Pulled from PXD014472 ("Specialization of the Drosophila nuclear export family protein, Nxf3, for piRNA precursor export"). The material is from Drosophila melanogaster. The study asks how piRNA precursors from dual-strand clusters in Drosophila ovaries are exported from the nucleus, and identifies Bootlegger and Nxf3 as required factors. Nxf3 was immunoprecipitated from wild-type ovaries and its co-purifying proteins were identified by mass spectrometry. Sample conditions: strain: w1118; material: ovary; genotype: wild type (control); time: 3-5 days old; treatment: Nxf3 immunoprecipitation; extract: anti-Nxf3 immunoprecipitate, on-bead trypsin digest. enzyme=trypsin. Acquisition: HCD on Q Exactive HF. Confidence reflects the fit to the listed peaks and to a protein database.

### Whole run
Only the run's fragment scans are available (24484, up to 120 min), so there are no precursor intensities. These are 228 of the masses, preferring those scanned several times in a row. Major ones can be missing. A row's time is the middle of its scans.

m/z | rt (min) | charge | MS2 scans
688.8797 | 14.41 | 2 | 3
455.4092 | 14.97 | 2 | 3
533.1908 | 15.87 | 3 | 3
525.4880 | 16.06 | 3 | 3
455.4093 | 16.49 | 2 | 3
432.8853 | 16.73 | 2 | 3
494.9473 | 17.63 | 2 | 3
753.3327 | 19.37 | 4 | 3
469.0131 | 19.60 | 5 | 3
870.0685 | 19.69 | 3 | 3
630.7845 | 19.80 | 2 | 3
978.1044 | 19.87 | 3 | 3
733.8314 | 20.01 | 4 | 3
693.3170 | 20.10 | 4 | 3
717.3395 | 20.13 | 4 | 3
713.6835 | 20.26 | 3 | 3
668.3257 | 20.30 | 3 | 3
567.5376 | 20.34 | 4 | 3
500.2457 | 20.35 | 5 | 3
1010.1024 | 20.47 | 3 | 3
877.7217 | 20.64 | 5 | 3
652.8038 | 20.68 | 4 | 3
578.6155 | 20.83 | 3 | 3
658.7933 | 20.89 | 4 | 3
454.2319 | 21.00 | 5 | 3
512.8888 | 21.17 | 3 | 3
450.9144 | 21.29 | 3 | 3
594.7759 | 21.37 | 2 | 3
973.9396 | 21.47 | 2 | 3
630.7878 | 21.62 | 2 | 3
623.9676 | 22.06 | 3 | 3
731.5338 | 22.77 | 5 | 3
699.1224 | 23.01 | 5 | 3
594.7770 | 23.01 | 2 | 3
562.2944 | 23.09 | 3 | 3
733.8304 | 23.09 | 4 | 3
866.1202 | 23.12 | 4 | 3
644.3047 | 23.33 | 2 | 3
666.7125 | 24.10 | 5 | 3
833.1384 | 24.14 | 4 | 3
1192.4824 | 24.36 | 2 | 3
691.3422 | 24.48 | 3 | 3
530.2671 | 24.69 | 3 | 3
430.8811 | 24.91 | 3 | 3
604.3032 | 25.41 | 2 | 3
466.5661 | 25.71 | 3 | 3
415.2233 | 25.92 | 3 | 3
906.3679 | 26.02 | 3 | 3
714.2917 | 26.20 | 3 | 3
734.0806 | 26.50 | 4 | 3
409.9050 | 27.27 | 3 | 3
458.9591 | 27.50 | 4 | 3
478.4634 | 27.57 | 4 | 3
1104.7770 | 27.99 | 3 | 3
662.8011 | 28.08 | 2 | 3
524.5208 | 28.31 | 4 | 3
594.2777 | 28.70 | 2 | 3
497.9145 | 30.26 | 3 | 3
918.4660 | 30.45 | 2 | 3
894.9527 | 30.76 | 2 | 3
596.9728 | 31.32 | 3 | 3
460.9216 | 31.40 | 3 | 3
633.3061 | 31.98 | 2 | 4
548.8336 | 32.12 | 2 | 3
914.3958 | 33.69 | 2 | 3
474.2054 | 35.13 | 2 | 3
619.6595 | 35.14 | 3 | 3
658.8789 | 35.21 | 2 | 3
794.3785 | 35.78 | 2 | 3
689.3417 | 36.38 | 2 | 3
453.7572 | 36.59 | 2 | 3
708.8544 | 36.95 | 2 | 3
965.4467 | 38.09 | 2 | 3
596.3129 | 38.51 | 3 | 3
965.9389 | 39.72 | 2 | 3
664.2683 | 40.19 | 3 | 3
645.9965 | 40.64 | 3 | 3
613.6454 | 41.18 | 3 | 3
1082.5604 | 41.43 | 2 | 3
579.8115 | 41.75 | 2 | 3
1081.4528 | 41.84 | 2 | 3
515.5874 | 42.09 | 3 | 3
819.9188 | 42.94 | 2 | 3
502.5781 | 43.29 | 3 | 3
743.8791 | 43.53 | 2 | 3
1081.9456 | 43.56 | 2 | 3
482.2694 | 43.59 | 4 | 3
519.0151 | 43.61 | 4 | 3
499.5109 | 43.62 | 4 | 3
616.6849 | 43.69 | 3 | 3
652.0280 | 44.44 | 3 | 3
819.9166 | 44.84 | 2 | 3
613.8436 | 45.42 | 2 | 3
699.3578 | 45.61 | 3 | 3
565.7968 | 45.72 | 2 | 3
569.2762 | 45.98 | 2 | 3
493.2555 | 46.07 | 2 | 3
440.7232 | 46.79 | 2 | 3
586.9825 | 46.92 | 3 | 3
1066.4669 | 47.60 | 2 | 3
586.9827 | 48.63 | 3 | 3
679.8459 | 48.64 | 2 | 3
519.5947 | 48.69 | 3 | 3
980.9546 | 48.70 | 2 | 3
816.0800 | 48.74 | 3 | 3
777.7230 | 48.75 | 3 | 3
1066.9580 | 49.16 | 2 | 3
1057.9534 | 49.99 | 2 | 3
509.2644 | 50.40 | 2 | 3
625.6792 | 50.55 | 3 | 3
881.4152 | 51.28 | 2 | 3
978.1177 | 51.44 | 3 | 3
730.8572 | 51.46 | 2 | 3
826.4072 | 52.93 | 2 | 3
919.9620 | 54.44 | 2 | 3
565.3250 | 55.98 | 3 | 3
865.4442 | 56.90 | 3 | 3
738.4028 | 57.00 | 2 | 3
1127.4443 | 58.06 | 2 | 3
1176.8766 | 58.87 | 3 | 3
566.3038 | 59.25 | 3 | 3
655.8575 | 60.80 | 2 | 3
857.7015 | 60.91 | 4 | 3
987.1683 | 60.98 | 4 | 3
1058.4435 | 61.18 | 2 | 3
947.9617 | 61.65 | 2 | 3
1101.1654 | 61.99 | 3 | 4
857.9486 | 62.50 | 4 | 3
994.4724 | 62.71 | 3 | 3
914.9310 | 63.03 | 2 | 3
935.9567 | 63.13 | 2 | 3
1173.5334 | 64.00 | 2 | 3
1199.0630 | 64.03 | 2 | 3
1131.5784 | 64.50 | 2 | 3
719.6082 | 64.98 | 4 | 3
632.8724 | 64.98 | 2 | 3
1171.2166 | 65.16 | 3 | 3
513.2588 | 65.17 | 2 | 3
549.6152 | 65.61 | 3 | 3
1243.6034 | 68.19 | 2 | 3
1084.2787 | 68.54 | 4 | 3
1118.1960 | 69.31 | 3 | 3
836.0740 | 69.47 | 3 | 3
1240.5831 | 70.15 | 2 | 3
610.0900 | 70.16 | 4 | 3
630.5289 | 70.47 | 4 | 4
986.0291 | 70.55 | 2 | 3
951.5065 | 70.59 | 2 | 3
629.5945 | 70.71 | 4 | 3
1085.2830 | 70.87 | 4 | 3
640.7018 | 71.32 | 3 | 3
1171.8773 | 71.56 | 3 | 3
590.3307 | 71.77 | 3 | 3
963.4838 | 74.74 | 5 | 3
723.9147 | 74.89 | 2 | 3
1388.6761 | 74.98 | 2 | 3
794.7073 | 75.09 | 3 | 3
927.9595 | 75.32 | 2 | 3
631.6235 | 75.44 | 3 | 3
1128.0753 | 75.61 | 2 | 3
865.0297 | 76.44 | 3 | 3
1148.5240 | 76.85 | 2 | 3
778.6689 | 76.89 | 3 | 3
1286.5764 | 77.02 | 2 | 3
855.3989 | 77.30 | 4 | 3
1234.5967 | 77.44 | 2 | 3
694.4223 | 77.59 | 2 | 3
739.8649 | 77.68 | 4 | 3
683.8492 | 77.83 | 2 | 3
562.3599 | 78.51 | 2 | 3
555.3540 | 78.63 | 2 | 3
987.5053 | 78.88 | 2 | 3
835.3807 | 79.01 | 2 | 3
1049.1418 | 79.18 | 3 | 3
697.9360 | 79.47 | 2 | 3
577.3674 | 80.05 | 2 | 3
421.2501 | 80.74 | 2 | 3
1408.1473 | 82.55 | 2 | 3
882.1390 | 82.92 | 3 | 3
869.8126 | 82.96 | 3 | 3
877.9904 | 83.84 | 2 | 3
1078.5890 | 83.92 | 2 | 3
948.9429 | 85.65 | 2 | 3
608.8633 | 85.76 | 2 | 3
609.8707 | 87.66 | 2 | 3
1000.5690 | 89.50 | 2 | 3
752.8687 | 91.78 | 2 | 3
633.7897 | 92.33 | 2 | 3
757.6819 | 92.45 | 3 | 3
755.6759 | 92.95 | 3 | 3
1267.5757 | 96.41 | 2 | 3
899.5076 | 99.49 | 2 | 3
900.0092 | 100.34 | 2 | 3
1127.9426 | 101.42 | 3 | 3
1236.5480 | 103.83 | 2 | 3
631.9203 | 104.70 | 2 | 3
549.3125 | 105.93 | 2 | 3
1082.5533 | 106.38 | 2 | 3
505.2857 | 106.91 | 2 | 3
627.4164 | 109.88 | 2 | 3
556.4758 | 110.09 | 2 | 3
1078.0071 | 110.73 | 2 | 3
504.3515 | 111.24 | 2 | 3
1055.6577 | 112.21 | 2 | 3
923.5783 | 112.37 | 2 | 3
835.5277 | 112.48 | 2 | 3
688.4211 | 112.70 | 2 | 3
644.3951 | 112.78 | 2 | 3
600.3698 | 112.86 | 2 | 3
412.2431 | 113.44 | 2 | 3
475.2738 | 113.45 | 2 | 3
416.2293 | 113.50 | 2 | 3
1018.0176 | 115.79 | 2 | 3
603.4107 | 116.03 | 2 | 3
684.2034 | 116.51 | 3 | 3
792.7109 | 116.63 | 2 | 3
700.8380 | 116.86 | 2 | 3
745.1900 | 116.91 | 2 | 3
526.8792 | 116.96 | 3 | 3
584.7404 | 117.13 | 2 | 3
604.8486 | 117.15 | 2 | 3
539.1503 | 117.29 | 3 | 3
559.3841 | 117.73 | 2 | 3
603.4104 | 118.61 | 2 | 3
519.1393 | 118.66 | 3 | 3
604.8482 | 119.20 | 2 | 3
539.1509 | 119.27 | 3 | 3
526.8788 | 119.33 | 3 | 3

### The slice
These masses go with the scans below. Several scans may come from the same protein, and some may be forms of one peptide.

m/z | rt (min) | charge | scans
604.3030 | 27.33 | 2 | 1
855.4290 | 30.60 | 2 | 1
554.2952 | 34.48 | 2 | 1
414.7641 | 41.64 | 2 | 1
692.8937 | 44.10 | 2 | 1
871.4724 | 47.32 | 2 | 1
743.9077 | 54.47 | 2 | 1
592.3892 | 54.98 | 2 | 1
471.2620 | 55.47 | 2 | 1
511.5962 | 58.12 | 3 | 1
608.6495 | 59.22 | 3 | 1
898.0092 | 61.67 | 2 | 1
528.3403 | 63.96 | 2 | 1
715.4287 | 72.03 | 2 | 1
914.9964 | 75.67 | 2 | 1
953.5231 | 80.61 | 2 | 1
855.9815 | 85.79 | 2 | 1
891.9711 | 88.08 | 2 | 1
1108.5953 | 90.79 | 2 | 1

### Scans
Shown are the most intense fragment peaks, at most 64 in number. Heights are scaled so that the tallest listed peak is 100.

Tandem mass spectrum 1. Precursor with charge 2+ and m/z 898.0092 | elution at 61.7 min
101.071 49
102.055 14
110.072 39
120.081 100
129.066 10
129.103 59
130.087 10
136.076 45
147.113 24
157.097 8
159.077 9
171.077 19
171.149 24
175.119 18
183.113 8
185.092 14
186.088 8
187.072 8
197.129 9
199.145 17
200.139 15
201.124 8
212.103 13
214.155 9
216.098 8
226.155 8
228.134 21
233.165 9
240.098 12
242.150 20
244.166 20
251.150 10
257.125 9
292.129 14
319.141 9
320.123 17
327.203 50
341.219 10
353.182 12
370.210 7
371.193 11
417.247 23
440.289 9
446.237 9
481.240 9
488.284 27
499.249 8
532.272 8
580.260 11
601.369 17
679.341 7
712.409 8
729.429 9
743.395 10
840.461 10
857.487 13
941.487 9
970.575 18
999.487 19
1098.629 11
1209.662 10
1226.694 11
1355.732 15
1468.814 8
Potential peptides:
1. VVQLEQQLQQLAGNVK (confidence 0.99)
Source protein: Closca (clos, A8DQW8)
Annotation: 101.071 is imm(Q) | 102.055 is imm(E) | 129.103 is y1-H2O | 130.087 is y1-NH3 | 147.113 is y1 | 171.149 is a2 | 199.145 is b2 | 242.150 is internal-LAG | 327.203 is b3 | 341.219 is internal-VQL | 353.182 is internal-QLE-H2O | 370.210 is internal-QQL | 371.193 is internal-QLE | 417.247 is y4 | 440.289 is b4 | 488.284 is y5 | 499.249 is internal-QLEQ | 601.369 is y6 | 729.429 is y7 | 840.461 is y8-NH3 | 857.487 is y8 | 970.575 is y9 | 1098.629 is y10 | 1209.662 is y11-NH3 | 1226.694 is y11 | 1355.732 is y12 | 1468.814 is y13

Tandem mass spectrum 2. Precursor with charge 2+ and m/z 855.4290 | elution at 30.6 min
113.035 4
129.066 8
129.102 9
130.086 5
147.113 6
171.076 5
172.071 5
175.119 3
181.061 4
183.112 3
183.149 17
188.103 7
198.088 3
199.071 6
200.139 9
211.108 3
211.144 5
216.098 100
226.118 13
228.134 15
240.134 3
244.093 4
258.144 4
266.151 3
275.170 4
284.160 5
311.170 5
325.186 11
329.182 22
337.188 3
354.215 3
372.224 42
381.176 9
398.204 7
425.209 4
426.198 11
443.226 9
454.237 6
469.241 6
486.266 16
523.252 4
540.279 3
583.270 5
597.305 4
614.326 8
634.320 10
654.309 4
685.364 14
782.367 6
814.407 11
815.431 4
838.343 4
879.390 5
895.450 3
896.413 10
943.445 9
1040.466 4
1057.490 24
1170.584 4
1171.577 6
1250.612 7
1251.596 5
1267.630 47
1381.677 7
Potential peptides:
1. TNLNPINEEAQNPQK (confidence 0.99)
Source protein: Closca (clos, A8DQW8)
Annotation: 129.102 is y1-H2O | 130.086 is y1-NH3 | 147.113 is y1 | 183.149 is internal-PI-CO | 188.103 is a2 | 198.088 is b2-H2O | 199.071 is b2-NH3 | 200.139 is internal-NL-CO | 211.144 is internal-PI | 216.098 is b2 | 226.118 is internal-PQ | 228.134 is internal-NL | 244.093 is internal-NE | 258.144 is y2-NH3 | 275.170 is y2 | 311.170 is b3-H2O | 325.186 is internal-LNP | 329.182 is b3 | 354.215 is y3-H2O | 372.224 is y3 | 426.198 is b4-NH3 | 443.226 is b4 | 469.241 is y4-NH3 | 486.266 is y4 | 523.252 is b5-NH3 | 540.279 is b5 | 583.270 is internal-PINEE | 597.305 is y5-NH3 | 614.326 is y5 | 634.320 is y11(2+) | 654.309 is internal-PINEEA | 685.364 is y6 | 814.407 is y7 | 943.445 is y8 | 1040.466 is y9-NH3 | 1057.490 is y9 | 1170.584 is y10 | 1250.612 is y11-NH3 | 1267.630 is y11 | 1381.677 is y12

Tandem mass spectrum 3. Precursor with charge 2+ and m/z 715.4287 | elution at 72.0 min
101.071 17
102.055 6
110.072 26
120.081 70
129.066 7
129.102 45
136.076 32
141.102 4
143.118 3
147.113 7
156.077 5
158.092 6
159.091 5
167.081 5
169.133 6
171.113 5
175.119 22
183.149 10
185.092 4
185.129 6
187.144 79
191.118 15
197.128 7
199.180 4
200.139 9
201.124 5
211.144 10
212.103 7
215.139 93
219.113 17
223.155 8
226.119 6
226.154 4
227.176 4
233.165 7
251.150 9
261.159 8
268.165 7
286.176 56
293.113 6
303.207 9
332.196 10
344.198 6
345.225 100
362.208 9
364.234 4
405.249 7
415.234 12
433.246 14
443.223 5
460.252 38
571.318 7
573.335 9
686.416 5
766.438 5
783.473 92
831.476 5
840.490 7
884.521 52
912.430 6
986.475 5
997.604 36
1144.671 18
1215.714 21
Potential peptides:
1. TLAFLTPIIN(+0.98)GLR (confidence 0.99)
Source protein: Probable ATP-dependent RNA helicase DDX52 (ais, Q9VVK8)
Annotation: 120.081 is imm(F) | 143.118 is internal-GL-CO | 158.092 is y1-NH3 | 171.113 is internal-GL | 175.119 is y1 | 183.149 is internal-PI-CO | 185.129 is internal-LA | 187.144 is a2 | 191.118 is internal-AF-CO | 197.128 is b2-H2O | 199.180 is internal-II-CO | 211.144 is internal-PI | 215.139 is b2 | 219.113 is internal-AF | 227.176 is internal-II | 233.165 is internal-FL-CO | 261.159 is internal-FL | 268.165 is b3-H2O | 286.176 is b3 | 332.196 is internal-LAF | 344.198 is internal-FLT-H2O | 345.225 is y3 | 362.208 is internal-FLT | 405.249 is a4 | 415.234 is b4-H2O | 433.246 is b4 | 443.223 is y4-NH3 | 460.252 is y4 | 573.335 is y5 | 686.416 is y6 | 783.473 is y7 | 884.521 is y8 | 997.604 is y9 | 1144.671 is y10 | 1215.714 is y11

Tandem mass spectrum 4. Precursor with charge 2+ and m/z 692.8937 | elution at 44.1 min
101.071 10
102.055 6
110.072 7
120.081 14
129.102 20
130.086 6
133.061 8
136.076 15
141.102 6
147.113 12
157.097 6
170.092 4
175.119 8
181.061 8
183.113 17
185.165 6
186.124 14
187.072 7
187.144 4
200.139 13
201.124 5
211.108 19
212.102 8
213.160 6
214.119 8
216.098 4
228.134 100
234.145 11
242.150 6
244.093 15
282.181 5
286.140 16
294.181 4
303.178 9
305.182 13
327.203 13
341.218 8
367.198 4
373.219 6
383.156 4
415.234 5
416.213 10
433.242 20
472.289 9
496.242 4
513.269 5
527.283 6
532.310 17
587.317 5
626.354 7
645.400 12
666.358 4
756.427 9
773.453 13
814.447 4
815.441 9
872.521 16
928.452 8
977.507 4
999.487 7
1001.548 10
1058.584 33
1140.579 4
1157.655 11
Potential peptides:
1. LNVGEVQLVQASK (confidence 0.99)
Source protein: Closca (clos, A8DQW8)
Annotation: 101.071 is imm(Q) | 102.055 is imm(E) | 129.102 is y1-H2O | 130.086 is y1-NH3 | 147.113 is y1 | 157.097 is internal-VG | 185.165 is internal-LV-CO | 186.124 is internal-NV-CO | 187.072 is internal-GE | 200.139 is a2 | 211.108 is b2-NH3 | 213.160 is internal-LV | 214.119 is internal-NV | 228.134 is b2 | 234.145 is y2 | 242.150 is internal-QL | 286.140 is internal-VGE | 305.182 is y3 | 327.203 is b3 | 341.218 is internal-VQL | 367.198 is b4-NH3 | 415.234 is y4-H2O | 416.213 is y4-NH3 | 433.242 is y4 | 496.242 is b5-NH3 | 513.269 is b5 | 532.310 is y5 | 645.400 is y6 | 756.427 is y7-NH3 | 773.453 is y7 | 872.521 is y8 | 1058.584 is y10 | 1157.655 is y11

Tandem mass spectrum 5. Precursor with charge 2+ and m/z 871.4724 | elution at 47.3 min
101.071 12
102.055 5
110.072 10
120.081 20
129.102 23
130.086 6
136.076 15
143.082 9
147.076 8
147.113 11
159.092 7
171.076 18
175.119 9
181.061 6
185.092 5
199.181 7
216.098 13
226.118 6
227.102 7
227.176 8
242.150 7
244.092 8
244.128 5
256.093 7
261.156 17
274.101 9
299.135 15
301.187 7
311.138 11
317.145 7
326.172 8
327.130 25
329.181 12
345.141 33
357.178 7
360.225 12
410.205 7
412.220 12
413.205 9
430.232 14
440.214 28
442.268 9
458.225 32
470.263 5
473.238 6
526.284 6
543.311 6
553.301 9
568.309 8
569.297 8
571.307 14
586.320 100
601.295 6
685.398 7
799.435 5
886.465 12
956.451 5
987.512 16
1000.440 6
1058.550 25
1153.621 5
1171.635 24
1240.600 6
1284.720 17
Potential peptides:
1. ESGAIIIATSNVPEVNK (confidence 0.99)
Source protein: LD38433p (Dmel\CG5112, Q9VBQ5)
Annotation: 102.055 is a1 | 129.102 is y1-H2O | 130.086 is y1-NH3 | 147.113 is y1 | 199.181 is internal-II-CO | 216.098 is internal-SGA | 227.102 is internal-PE | 227.176 is internal-II | 242.150 is internal-GAI | 244.128 is y2-NH3 | 256.093 is b3-H2O | 261.156 is y2 | 274.101 is b3 | 317.145 is a4 | 326.172 is internal-VPE | 327.130 is b4-H2O | 329.181 is internal-SGAI | 345.141 is b4 | 360.225 is y3 | 430.232 is a5 | 440.214 is b5-H2O | 458.225 is b5 | 543.311 is a6 | 553.301 is b6-H2O | 568.309 is y5-H2O | 569.297 is y5-NH3 | 571.307 is b6 | 586.320 is y5 | 799.435 is y7 | 886.465 is y8 | 987.512 is y9 | 1058.550 is y10 | 1153.621 is y11-H2O | 1171.635 is y11 | 1284.720 is y12

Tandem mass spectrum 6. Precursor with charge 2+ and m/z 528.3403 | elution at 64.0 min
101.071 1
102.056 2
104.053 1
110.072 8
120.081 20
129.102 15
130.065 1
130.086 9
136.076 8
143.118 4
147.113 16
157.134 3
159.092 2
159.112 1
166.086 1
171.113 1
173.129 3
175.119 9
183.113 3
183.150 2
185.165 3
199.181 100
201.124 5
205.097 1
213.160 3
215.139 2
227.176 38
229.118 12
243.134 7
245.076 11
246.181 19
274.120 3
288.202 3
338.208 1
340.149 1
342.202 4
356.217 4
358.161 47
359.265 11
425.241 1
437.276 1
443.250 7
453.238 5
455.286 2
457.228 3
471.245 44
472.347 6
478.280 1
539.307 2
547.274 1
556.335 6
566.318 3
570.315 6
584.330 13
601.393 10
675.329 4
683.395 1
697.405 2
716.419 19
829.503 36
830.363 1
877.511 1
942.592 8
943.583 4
Potential peptides:
1. LLLDELIVK (confidence 0.99)
Source protein: Closca (clos, A8DQW8)
Annotation: 102.056 is imm(E) | 129.102 is y1-H2O | 130.086 is y1-NH3 | 147.113 is y1 | 185.165 is internal-IV-CO | 199.181 is a2 | 201.124 is internal-LD-CO | 213.160 is internal-IV | 215.139 is internal-EL-CO | 227.176 is b2 | 229.118 is internal-LD | 243.134 is internal-EL | 245.076 is internal-DE | 246.181 is y2 | 338.208 is internal-ELI-H2O | 340.149 is internal-LDE-H2O | 342.202 is internal-LLD | 356.217 is internal-ELI | 358.161 is internal-LDE | 359.265 is y3 | 437.276 is b4-H2O | 455.286 is b4 | 471.245 is internal-LLDE | 472.347 is y4 | 556.335 is a5 | 566.318 is b5-H2O | 584.330 is b5 | 601.393 is y5 | 716.419 is y6 | 829.503 is y7 | 942.592 is y8

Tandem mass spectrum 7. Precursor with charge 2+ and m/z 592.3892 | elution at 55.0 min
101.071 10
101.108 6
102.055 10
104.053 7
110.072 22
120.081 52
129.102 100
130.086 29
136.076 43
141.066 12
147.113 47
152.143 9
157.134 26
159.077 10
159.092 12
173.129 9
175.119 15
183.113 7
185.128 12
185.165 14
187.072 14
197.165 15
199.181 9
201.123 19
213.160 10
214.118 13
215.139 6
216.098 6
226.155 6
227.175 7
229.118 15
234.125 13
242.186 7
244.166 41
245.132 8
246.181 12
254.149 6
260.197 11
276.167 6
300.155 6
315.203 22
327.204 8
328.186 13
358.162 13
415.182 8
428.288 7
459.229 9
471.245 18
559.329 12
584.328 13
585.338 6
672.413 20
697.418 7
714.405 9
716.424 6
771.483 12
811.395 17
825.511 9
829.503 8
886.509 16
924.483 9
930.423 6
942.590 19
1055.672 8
Relative to scan 6, the neutral mass is about 128.10 Da heavier. The peaks in common include that scan's y1, y2, y6, y7 and y8.
Potential peptides:
1. KLLLDELIVK (confidence 0.99)
Source protein: Closca (clos, A8DQW8)
Annotation: 101.108 is a1 | 102.055 is imm(E) | 129.102 is y1-H2O | 130.086 is y1-NH3 | 147.113 is y1 | 242.186 is b2 | 246.181 is y2 | 716.424 is y6 | 825.511 is b7 | 829.503 is y7 | 942.590 is y8 | 1055.672 is y9
Probably co-isolated: ADLDVIMIAPK/2 at m/z 593.33, with 187.072 is b2 | 244.166 is y2 | 300.155 is b3 | 315.203 is y3 | 415.182 is b4 | 428.288 is y4 | 559.329 is y5 | 672.413 is y6 | 771.483 is y7 | 886.509 is y8

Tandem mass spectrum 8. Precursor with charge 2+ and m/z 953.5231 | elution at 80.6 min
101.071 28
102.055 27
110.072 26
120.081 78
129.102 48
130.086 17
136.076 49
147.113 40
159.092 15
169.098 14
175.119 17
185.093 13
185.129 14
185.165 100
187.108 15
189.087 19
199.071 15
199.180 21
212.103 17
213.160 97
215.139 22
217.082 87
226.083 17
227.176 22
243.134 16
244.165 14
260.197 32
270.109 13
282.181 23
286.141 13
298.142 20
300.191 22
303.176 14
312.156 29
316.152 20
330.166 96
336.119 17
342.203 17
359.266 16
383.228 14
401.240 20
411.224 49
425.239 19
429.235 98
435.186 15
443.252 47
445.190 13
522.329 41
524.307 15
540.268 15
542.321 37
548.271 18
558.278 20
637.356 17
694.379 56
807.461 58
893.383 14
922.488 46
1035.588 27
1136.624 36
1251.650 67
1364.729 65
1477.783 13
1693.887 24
Potential peptides:
1. IVSEILDTLDIGDYVIK (confidence 0.99)
Source protein: histidine--tRNA ligase (HisRS, Q8IQX8)
Annotation: 102.055 is imm(E) | 129.102 is y1-H2O | 130.086 is y1-NH3 | 136.076 is imm(Y) | 147.113 is y1 | 169.098 is internal-VS-H2O | 185.165 is a2 | 187.108 is internal-VS | 189.087 is internal-SE-CO | 199.071 is internal-SE-H2O | 199.180 is internal-IL-CO | 213.160 is b2 | 215.139 is internal-TL | 217.082 is internal-SE | 227.176 is internal-IL | 243.134 is internal-EI | 260.197 is y2 | 282.181 is b3-H2O | 286.141 is internal-DIG | 298.142 is internal-VSE-H2O | 300.191 is b3 | 312.156 is internal-SEI-H2O | 316.152 is internal-VSE | 330.166 is internal-SEI | 336.119 is internal-GDY | 342.203 is internal-ILD | 359.266 is y3 | 401.240 is a4 | 411.224 is b4-H2O | 429.235 is b4 | 435.186 is internal-GDYV | 443.252 is internal-SEIL | 445.190 is internal-DTLD | 522.329 is y4 | 524.307 is b5-H2O | 542.321 is b5 | 637.356 is y5 | 694.379 is y6 | 807.461 is y7 | 922.488 is y8 | 1136.624 is y10 | 1251.650 is y11 | 1364.729 is y12 | 1693.887 is y15

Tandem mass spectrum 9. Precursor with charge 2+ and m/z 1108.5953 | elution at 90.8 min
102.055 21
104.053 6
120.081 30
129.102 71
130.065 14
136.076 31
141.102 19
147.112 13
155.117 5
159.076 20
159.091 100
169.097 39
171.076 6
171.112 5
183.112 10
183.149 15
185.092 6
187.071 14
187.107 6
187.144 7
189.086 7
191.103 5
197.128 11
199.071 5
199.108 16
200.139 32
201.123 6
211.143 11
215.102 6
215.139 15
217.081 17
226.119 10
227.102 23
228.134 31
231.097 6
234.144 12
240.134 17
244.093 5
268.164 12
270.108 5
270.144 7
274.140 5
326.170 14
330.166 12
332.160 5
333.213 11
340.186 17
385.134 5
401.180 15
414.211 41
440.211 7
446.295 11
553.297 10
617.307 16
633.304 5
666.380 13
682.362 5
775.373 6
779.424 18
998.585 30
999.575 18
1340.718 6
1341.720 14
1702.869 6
Potential peptides:
1. NLWVDFVN(+0.98)DLPVNELLVSK selected as M+1 (confidence 0.65)
2. NLWVDFVNDLPVN(+0.98)ELLVSK selected as M+1 (confidence 0.25)
Source protein: Closca (clos, A8DQW8)
Annotation (first sequence): 102.055 is imm(E) | 120.081 is imm(F) | 129.102 is y1-H2O | 147.112 is y1 | 159.091 is imm(W) | 200.139 is a2 | 228.134 is b2 | 234.144 is y2 | 326.170 is internal-DLP | 333.213 is y3 | 401.180 is internal-WVD | 414.211 is b3 | 440.211 is internal-PVNE | 446.295 is y4 | 553.297 is internal-PVNEL | 666.380 is internal-PVNELL | 775.373 is b6 | 998.585 is y9 | 1341.720 is y12 | 1702.869 is y15

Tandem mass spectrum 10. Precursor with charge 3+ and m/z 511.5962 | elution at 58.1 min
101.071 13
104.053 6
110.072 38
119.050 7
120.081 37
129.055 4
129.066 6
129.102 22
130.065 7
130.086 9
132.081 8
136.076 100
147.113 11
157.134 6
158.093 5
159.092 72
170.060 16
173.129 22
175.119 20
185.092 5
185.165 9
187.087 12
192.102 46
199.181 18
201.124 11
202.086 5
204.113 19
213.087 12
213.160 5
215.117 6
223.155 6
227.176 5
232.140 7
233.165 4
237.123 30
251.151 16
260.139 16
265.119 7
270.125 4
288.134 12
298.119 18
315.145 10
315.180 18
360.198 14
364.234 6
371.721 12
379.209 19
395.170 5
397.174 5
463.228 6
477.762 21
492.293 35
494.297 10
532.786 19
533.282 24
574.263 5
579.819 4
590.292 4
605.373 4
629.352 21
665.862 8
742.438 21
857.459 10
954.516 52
Potential peptides:
1. YTWQPDIHLFGR (confidence 0.99)
Source protein: Closca (clos, A8DQW8)
Annotation: 101.071 is imm(Q) | 110.072 is imm(H) | 120.081 is imm(F) | 136.076 is imm(Y) | 158.093 is y1-NH3 | 159.092 is imm(W) | 175.119 is y1 | 185.092 is internal-PD-CO | 213.087 is internal-PD | 215.117 is y2-NH3 | 223.155 is internal-IH-CO | 232.140 is y2 | 237.123 is a2 | 251.151 is internal-IH | 260.139 is internal-TW-CO | 265.119 is b2 | 270.125 is internal-TW-H2O | 288.134 is internal-TW | 315.145 is internal-WQ | 315.180 is y5(2+) | 364.234 is internal-IHL | 371.721 is y6(2+) | 379.209 is y3 | 463.228 is internal-PDIH | 477.762 is y8(2+) | 492.293 is y4 | 532.786 is y9-H2O(2+) | 533.282 is y9-NH3(2+) | 629.352 is y5 | 742.438 is y6 | 857.459 is y7 | 954.516 is y8

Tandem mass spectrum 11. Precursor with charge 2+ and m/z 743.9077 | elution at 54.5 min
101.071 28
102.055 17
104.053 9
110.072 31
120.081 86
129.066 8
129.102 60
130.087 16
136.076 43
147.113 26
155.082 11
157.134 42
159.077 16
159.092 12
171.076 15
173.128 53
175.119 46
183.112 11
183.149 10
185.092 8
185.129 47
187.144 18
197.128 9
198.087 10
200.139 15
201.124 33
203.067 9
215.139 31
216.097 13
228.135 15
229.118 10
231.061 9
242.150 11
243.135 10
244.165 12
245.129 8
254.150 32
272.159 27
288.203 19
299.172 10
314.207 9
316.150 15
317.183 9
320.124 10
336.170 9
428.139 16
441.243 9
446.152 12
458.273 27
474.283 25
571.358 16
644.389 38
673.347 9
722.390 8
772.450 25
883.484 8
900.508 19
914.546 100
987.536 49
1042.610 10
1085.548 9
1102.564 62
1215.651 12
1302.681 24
Potential peptides:
1. LASLDSQQGLWLR (confidence 0.99)
Source protein: Closca (clos, A8DQW8)
Annotation: 101.071 is imm(Q) | 157.134 is a2 | 159.092 is imm(W) | 175.119 is y1 | 185.129 is b2 | 244.165 is a3 | 254.150 is b3-H2O | 272.159 is b3 | 288.203 is y2 | 299.172 is internal-QGL | 316.150 is internal-SLD | 474.283 is y3 | 644.389 is y5 | 772.450 is y6 | 883.484 is y7-NH3 | 900.508 is y7 | 987.536 is y8 | 1085.548 is y9-NH3 | 1102.564 is y9 | 1215.651 is y10 | 1302.681 is y11

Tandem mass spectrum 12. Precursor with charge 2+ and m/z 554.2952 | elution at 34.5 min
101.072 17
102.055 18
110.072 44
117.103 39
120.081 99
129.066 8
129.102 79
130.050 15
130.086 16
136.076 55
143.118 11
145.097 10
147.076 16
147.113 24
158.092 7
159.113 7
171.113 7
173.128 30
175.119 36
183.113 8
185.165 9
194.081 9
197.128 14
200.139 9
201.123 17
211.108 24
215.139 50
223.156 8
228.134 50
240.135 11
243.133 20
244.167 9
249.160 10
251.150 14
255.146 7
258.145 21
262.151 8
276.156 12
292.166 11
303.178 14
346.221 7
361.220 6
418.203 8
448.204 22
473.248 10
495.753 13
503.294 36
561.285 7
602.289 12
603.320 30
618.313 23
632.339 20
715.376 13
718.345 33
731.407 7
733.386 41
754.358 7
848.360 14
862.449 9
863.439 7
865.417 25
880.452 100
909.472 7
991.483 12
Potential peptides:
1. VQFTEGALSR (confidence 0.99)
Source protein: Closca (clos, A8DQW8)
Annotation: 101.072 is imm(Q) | 102.055 is imm(E) | 120.081 is imm(F) | 158.092 is y1-NH3 | 175.119 is y1 | 200.139 is a2 | 211.108 is b2-NH3 | 228.134 is b2 | 262.151 is y2 | 495.753 is y9-H2O(2+) | 503.294 is y5 | 632.339 is y6 | 715.376 is y7-H2O | 733.386 is y7 | 862.449 is y8-H2O | 880.452 is y8 | 991.483 is y9-NH3
Probably co-isolated: ELFDGNASVR/2 at m/z 554.28, with 243.133 is b2 | 361.220 is y3 | 603.320 is y6 | 718.345 is y7 | 865.417 is y8

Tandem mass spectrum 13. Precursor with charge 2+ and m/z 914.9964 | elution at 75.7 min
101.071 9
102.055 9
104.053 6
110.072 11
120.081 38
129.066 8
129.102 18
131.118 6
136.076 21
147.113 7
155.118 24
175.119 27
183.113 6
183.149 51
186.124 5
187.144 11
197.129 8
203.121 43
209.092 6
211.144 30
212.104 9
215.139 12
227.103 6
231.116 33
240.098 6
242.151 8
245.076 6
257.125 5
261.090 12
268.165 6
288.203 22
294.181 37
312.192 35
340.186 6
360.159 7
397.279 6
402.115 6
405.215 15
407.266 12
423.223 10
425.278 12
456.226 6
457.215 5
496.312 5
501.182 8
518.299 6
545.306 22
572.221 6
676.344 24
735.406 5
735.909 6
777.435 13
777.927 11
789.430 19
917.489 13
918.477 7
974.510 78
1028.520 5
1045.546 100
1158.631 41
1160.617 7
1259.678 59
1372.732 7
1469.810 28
Potential peptides:
1. VMEPITIAGQIMGAELR (confidence 0.90)
Source protein: Closca (clos, A8DQW8)
Annotation: 101.071 is imm(Q) | 102.055 is imm(E) | 104.053 is imm(M) | 129.066 is internal-AG | 175.119 is y1 | 183.149 is internal-PI-CO | 187.144 is internal-IT-CO | 197.129 is internal-IT-H2O | 203.121 is a2 | 209.092 is internal-EP-H2O | 211.144 is internal-PI | 215.139 is internal-IT | 227.103 is internal-EP | 231.116 is b2 | 242.151 is internal-QI | 257.125 is internal-AGQ | 261.090 is internal-ME | 288.203 is y2 | 294.181 is internal-PIT-H2O | 312.192 is internal-PIT | 340.186 is internal-EPI | 360.159 is b3 | 425.278 is internal-PITI | 457.215 is b4 | 496.312 is internal-PITIA | 545.306 is y5 | 676.344 is y6 | 735.406 is y14(2+) | 735.909 is y14(2+) iso1 | 789.430 is y7 | 917.489 is y8 | 974.510 is y9 | 1028.520 is y10-NH3 | 1045.546 is y10 | 1158.631 is y11 | 1259.678 is y12 | 1469.810 is y14

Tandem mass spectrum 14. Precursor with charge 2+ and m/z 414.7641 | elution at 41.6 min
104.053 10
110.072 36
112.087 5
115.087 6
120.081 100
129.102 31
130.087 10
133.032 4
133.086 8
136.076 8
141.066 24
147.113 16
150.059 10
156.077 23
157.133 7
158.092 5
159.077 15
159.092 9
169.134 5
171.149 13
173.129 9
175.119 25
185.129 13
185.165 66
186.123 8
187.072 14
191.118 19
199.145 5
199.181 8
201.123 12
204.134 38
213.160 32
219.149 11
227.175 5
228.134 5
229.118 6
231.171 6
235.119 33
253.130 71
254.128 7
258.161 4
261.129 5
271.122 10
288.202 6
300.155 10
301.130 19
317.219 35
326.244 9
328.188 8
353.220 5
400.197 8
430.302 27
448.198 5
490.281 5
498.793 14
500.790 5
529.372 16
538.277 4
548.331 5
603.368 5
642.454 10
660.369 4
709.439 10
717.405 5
Potential peptides:
1. ADLVILGK (confidence 0.99)
Source protein: Electron transfer flavoprotein subunit beta (Etfb, Q8MR58)
Annotation: 129.102 is y1-H2O | 130.087 is y1-NH3 | 147.113 is y1 | 159.077 is a2 | 186.123 is y2-H2O | 187.072 is b2 | 204.134 is y2 | 300.155 is b3 | 317.219 is y3 | 430.302 is y4 | 529.372 is y5 | 642.454 is y6

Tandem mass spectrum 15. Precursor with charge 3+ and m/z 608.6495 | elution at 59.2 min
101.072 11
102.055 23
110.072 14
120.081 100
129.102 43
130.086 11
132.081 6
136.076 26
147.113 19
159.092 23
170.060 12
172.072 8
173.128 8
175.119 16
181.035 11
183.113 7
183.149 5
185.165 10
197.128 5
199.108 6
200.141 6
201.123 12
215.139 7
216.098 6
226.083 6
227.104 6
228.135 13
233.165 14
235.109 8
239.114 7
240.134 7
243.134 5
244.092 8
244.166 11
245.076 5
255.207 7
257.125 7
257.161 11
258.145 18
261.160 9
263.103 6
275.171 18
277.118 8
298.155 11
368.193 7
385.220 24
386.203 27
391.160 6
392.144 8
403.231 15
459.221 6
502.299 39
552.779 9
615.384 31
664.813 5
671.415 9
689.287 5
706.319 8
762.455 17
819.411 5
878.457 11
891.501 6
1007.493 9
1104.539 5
Potential peptides:
1. WKDFELNEFLVQQK (confidence 0.99)
Source protein: Protein tudor (tud, P25823)
Annotation: 101.072 is imm(Q) | 102.055 is imm(E) | 120.081 is imm(F) | 129.102 is y1-H2O | 130.086 is y1-NH3 | 147.113 is y1 | 159.092 is imm(W) | 200.141 is internal-LN-CO | 215.139 is internal-EL-CO | 216.098 is internal-NE-CO | 226.083 is internal-NE-H2O | 228.135 is internal-LN | 233.165 is internal-FL-CO | 235.109 is internal-DF-CO | 243.134 is internal-EL | 244.092 is internal-NE | 257.125 is internal-QQ | 257.161 is y2-H2O | 258.145 is y2-NH3 | 261.160 is internal-FL | 263.103 is internal-DF | 275.171 is y2 | 277.118 is internal-FE | 298.155 is b2-NH3 | 385.220 is y3-H2O | 386.203 is y3-NH3 | 391.160 is internal-NEF | 392.144 is internal-DFE | 403.231 is y3 | 502.299 is y4 | 615.384 is y5 | 689.287 is b5-NH3 | 706.319 is b5 | 762.455 is y6 | 819.411 is b6 | 891.501 is y7

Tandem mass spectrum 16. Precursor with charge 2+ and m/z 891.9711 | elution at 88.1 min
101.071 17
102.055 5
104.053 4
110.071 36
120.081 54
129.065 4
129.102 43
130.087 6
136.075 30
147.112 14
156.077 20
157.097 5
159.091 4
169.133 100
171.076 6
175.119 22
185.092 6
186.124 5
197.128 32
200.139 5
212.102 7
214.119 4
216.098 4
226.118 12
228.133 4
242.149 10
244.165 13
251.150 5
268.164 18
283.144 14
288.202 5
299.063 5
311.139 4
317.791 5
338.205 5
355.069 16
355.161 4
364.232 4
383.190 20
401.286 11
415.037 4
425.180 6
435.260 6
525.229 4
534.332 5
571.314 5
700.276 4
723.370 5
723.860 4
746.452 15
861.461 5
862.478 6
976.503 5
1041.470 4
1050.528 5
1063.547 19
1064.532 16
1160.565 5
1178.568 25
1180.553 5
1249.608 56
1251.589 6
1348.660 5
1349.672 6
Potential peptides:
1. (-17.03)-QLLPVADSDDMTILLR (confidence 0.99)
Source protein: Closca (clos, A8DQW8)
Annotation: 101.071 is imm(Q) | 104.053 is imm(M) | 175.119 is y1 | 197.128 is a2 | 268.164 is internal-PVA | 288.202 is y2 | 338.205 is b3 | 383.190 is internal-PVAD | 401.286 is y3 | 435.260 is b4 | 534.332 is b5 | 723.370 is y13(2+) | 746.452 is y6 | 976.503 is y8 | 1063.547 is y9 | 1160.565 is y10-H2O | 1178.568 is y10 | 1249.608 is y11 | 1348.660 is y12 | 1349.672 is y12 iso1

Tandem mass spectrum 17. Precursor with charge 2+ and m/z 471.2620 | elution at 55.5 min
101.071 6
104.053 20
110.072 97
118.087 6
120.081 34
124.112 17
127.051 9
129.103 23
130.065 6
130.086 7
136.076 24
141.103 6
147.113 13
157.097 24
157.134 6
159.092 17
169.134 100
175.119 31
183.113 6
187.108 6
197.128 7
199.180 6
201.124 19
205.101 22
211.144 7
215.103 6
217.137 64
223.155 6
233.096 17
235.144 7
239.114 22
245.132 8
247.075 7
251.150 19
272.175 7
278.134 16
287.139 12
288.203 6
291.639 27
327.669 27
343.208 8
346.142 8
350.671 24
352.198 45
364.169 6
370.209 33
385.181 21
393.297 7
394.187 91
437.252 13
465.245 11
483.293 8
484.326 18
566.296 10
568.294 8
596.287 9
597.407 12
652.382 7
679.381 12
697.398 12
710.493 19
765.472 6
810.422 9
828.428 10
Potential peptides:
1. IMDVLHTL (confidence 0.99)
Source protein: Protein matrimony (mtrm, Q23973)
Annotation: 104.053 is imm(M) | 110.072 is imm(H) | 217.137 is a2 | 245.132 is b2 | 346.142 is internal-MDV | 352.198 is y3-H2O | 370.209 is y3 | 465.245 is internal-DVLH | 483.293 is y4 | 679.381 is y6-H2O | 810.422 is b7 | 828.428 is y7

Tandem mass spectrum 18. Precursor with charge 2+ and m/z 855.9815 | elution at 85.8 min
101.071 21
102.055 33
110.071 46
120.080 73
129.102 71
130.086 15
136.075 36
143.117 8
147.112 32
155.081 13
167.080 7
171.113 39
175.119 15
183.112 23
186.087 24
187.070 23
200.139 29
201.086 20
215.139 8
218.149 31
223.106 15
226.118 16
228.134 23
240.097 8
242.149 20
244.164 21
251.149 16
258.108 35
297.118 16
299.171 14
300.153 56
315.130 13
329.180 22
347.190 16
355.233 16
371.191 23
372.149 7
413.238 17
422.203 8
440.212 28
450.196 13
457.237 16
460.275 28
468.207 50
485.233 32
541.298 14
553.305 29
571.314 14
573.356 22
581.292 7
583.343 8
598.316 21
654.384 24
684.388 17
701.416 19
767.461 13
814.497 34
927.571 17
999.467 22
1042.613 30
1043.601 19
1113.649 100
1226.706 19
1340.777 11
Potential peptides:
1. LGEANIADIIQLLEAK (confidence 0.90)
Source protein: LD47970p (anon-WO0172774.58, Q9VTZ7)
Annotation: 101.071 is imm(Q) | 102.055 is imm(E) | 129.102 is y1-H2O | 130.086 is y1-NH3 | 143.117 is a2 | 147.112 is y1 | 171.113 is b2 | 186.087 is internal-AN | 187.070 is internal-GE | 200.139 is y2-H2O | 201.086 is internal-EA | 218.149 is y2 | 228.134 is internal-NI | 240.097 is internal-GEA-H2O | 242.149 is internal-IQ | 258.108 is internal-GEA | 297.118 is internal-EAN-H2O | 299.171 is internal-ANI | 300.153 is b3 | 315.130 is internal-EAN | 329.180 is y3-H2O | 347.190 is y3 | 355.233 is internal-IIQ | 371.191 is b4 | 372.149 is internal-GEAN | 413.238 is internal-IADI | 457.237 is a5 | 460.275 is y4 | 468.207 is b5-NH3 | 485.233 is b5 | 573.356 is y5 | 581.292 is b6-NH3 | 598.316 is b6 | 684.388 is y6-NH3 | 701.416 is y6 | 814.497 is y7 | 927.571 is y8 | 1042.613 is y9 | 1113.649 is y10 | 1340.777 is y12

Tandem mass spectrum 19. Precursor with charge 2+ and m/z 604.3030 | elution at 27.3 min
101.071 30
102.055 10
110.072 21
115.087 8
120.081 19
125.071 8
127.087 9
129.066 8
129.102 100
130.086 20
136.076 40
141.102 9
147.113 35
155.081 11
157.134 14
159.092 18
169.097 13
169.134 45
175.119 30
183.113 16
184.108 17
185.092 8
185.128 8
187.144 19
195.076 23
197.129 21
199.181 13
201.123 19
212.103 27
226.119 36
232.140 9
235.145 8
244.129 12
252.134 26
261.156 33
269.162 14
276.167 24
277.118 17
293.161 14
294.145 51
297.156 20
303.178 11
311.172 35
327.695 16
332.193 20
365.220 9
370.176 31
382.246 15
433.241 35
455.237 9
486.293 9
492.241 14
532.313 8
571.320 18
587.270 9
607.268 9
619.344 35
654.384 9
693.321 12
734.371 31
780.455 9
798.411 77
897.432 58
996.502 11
Potential peptides:
1. NPVYDSVTANK (confidence 0.99)
Source protein: Closca (clos, A8DQW8)
Annotation: 129.102 is y1-H2O | 130.086 is y1-NH3 | 136.076 is imm(Y) | 147.113 is y1 | 184.108 is a2 | 195.076 is b2-NH3 | 212.103 is b2 | 244.129 is y2-NH3 | 261.156 is y2 | 293.161 is b3-H2O | 294.145 is b3-NH3 | 311.172 is b3 | 332.193 is y3 | 433.241 is y4 | 532.313 is y5 | 619.344 is y6 | 734.371 is y7 | 897.432 is y8 | 996.502 is y9

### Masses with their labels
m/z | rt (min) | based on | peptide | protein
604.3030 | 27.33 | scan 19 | NPVYDSVTANK | clos
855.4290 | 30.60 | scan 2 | TNLNPINEEAQNPQK | clos
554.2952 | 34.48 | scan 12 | VQFTEGALSR | clos
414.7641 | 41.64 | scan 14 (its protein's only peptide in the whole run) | ADLVILGK | Etfb (rests on one peptide)
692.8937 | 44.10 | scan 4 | LNVGEVQLVQASK | clos
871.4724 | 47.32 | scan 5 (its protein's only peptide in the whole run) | ESGAIIIATSNVPEVNK | LD38433p (Q9VBQ5) (rests on one peptide)
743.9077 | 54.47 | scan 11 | LASLDSQQGLWLR | clos
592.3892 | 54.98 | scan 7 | KLLLDELIVK | clos
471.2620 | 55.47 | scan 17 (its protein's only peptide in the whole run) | IMDVLHTL | mtrm (rests on one peptide)
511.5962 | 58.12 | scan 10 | YTWQPDIHLFGR | clos
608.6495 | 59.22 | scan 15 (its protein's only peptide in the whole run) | WKDFELNEFLVQQK | tud (rests on one peptide)
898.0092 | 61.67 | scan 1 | VVQLEQQLQQLAGNVK | clos
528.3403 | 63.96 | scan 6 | LLLDELIVK | clos
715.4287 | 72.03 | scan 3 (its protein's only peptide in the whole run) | TLAFLTPIIN(+0.98)GLR | ais (rests on one peptide)
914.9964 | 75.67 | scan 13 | VMEPITIAGQIMGAELR | clos
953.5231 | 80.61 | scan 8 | IVSEILDTLDIGDYVIK | HisRS
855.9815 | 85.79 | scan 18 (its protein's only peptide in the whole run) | LGEANIADIIQLLEAK | LD47970p (Q9VTZ7) (rests on one peptide)
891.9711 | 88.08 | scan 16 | (-17.03)-QLLPVADSDDMTILLR | clos
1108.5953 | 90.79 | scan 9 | NLWVDFVN(+0.98)DLPVNELLVSK selected as M+1 (uncertain) | clos

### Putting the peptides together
- Scans 1, 2, 4, 6, 7, 9, 10, 11, 12, 13, 16 and 19: 12 peptides of Closca (clos, A8DQW8). These scans cover residues 373-382, 554-564, 580-589, 714-730, 820-832, 979-994, 1043-1055, 1446-1464, 1577-1588, 1600-1614 and 1656-1671 of its 1836 residues.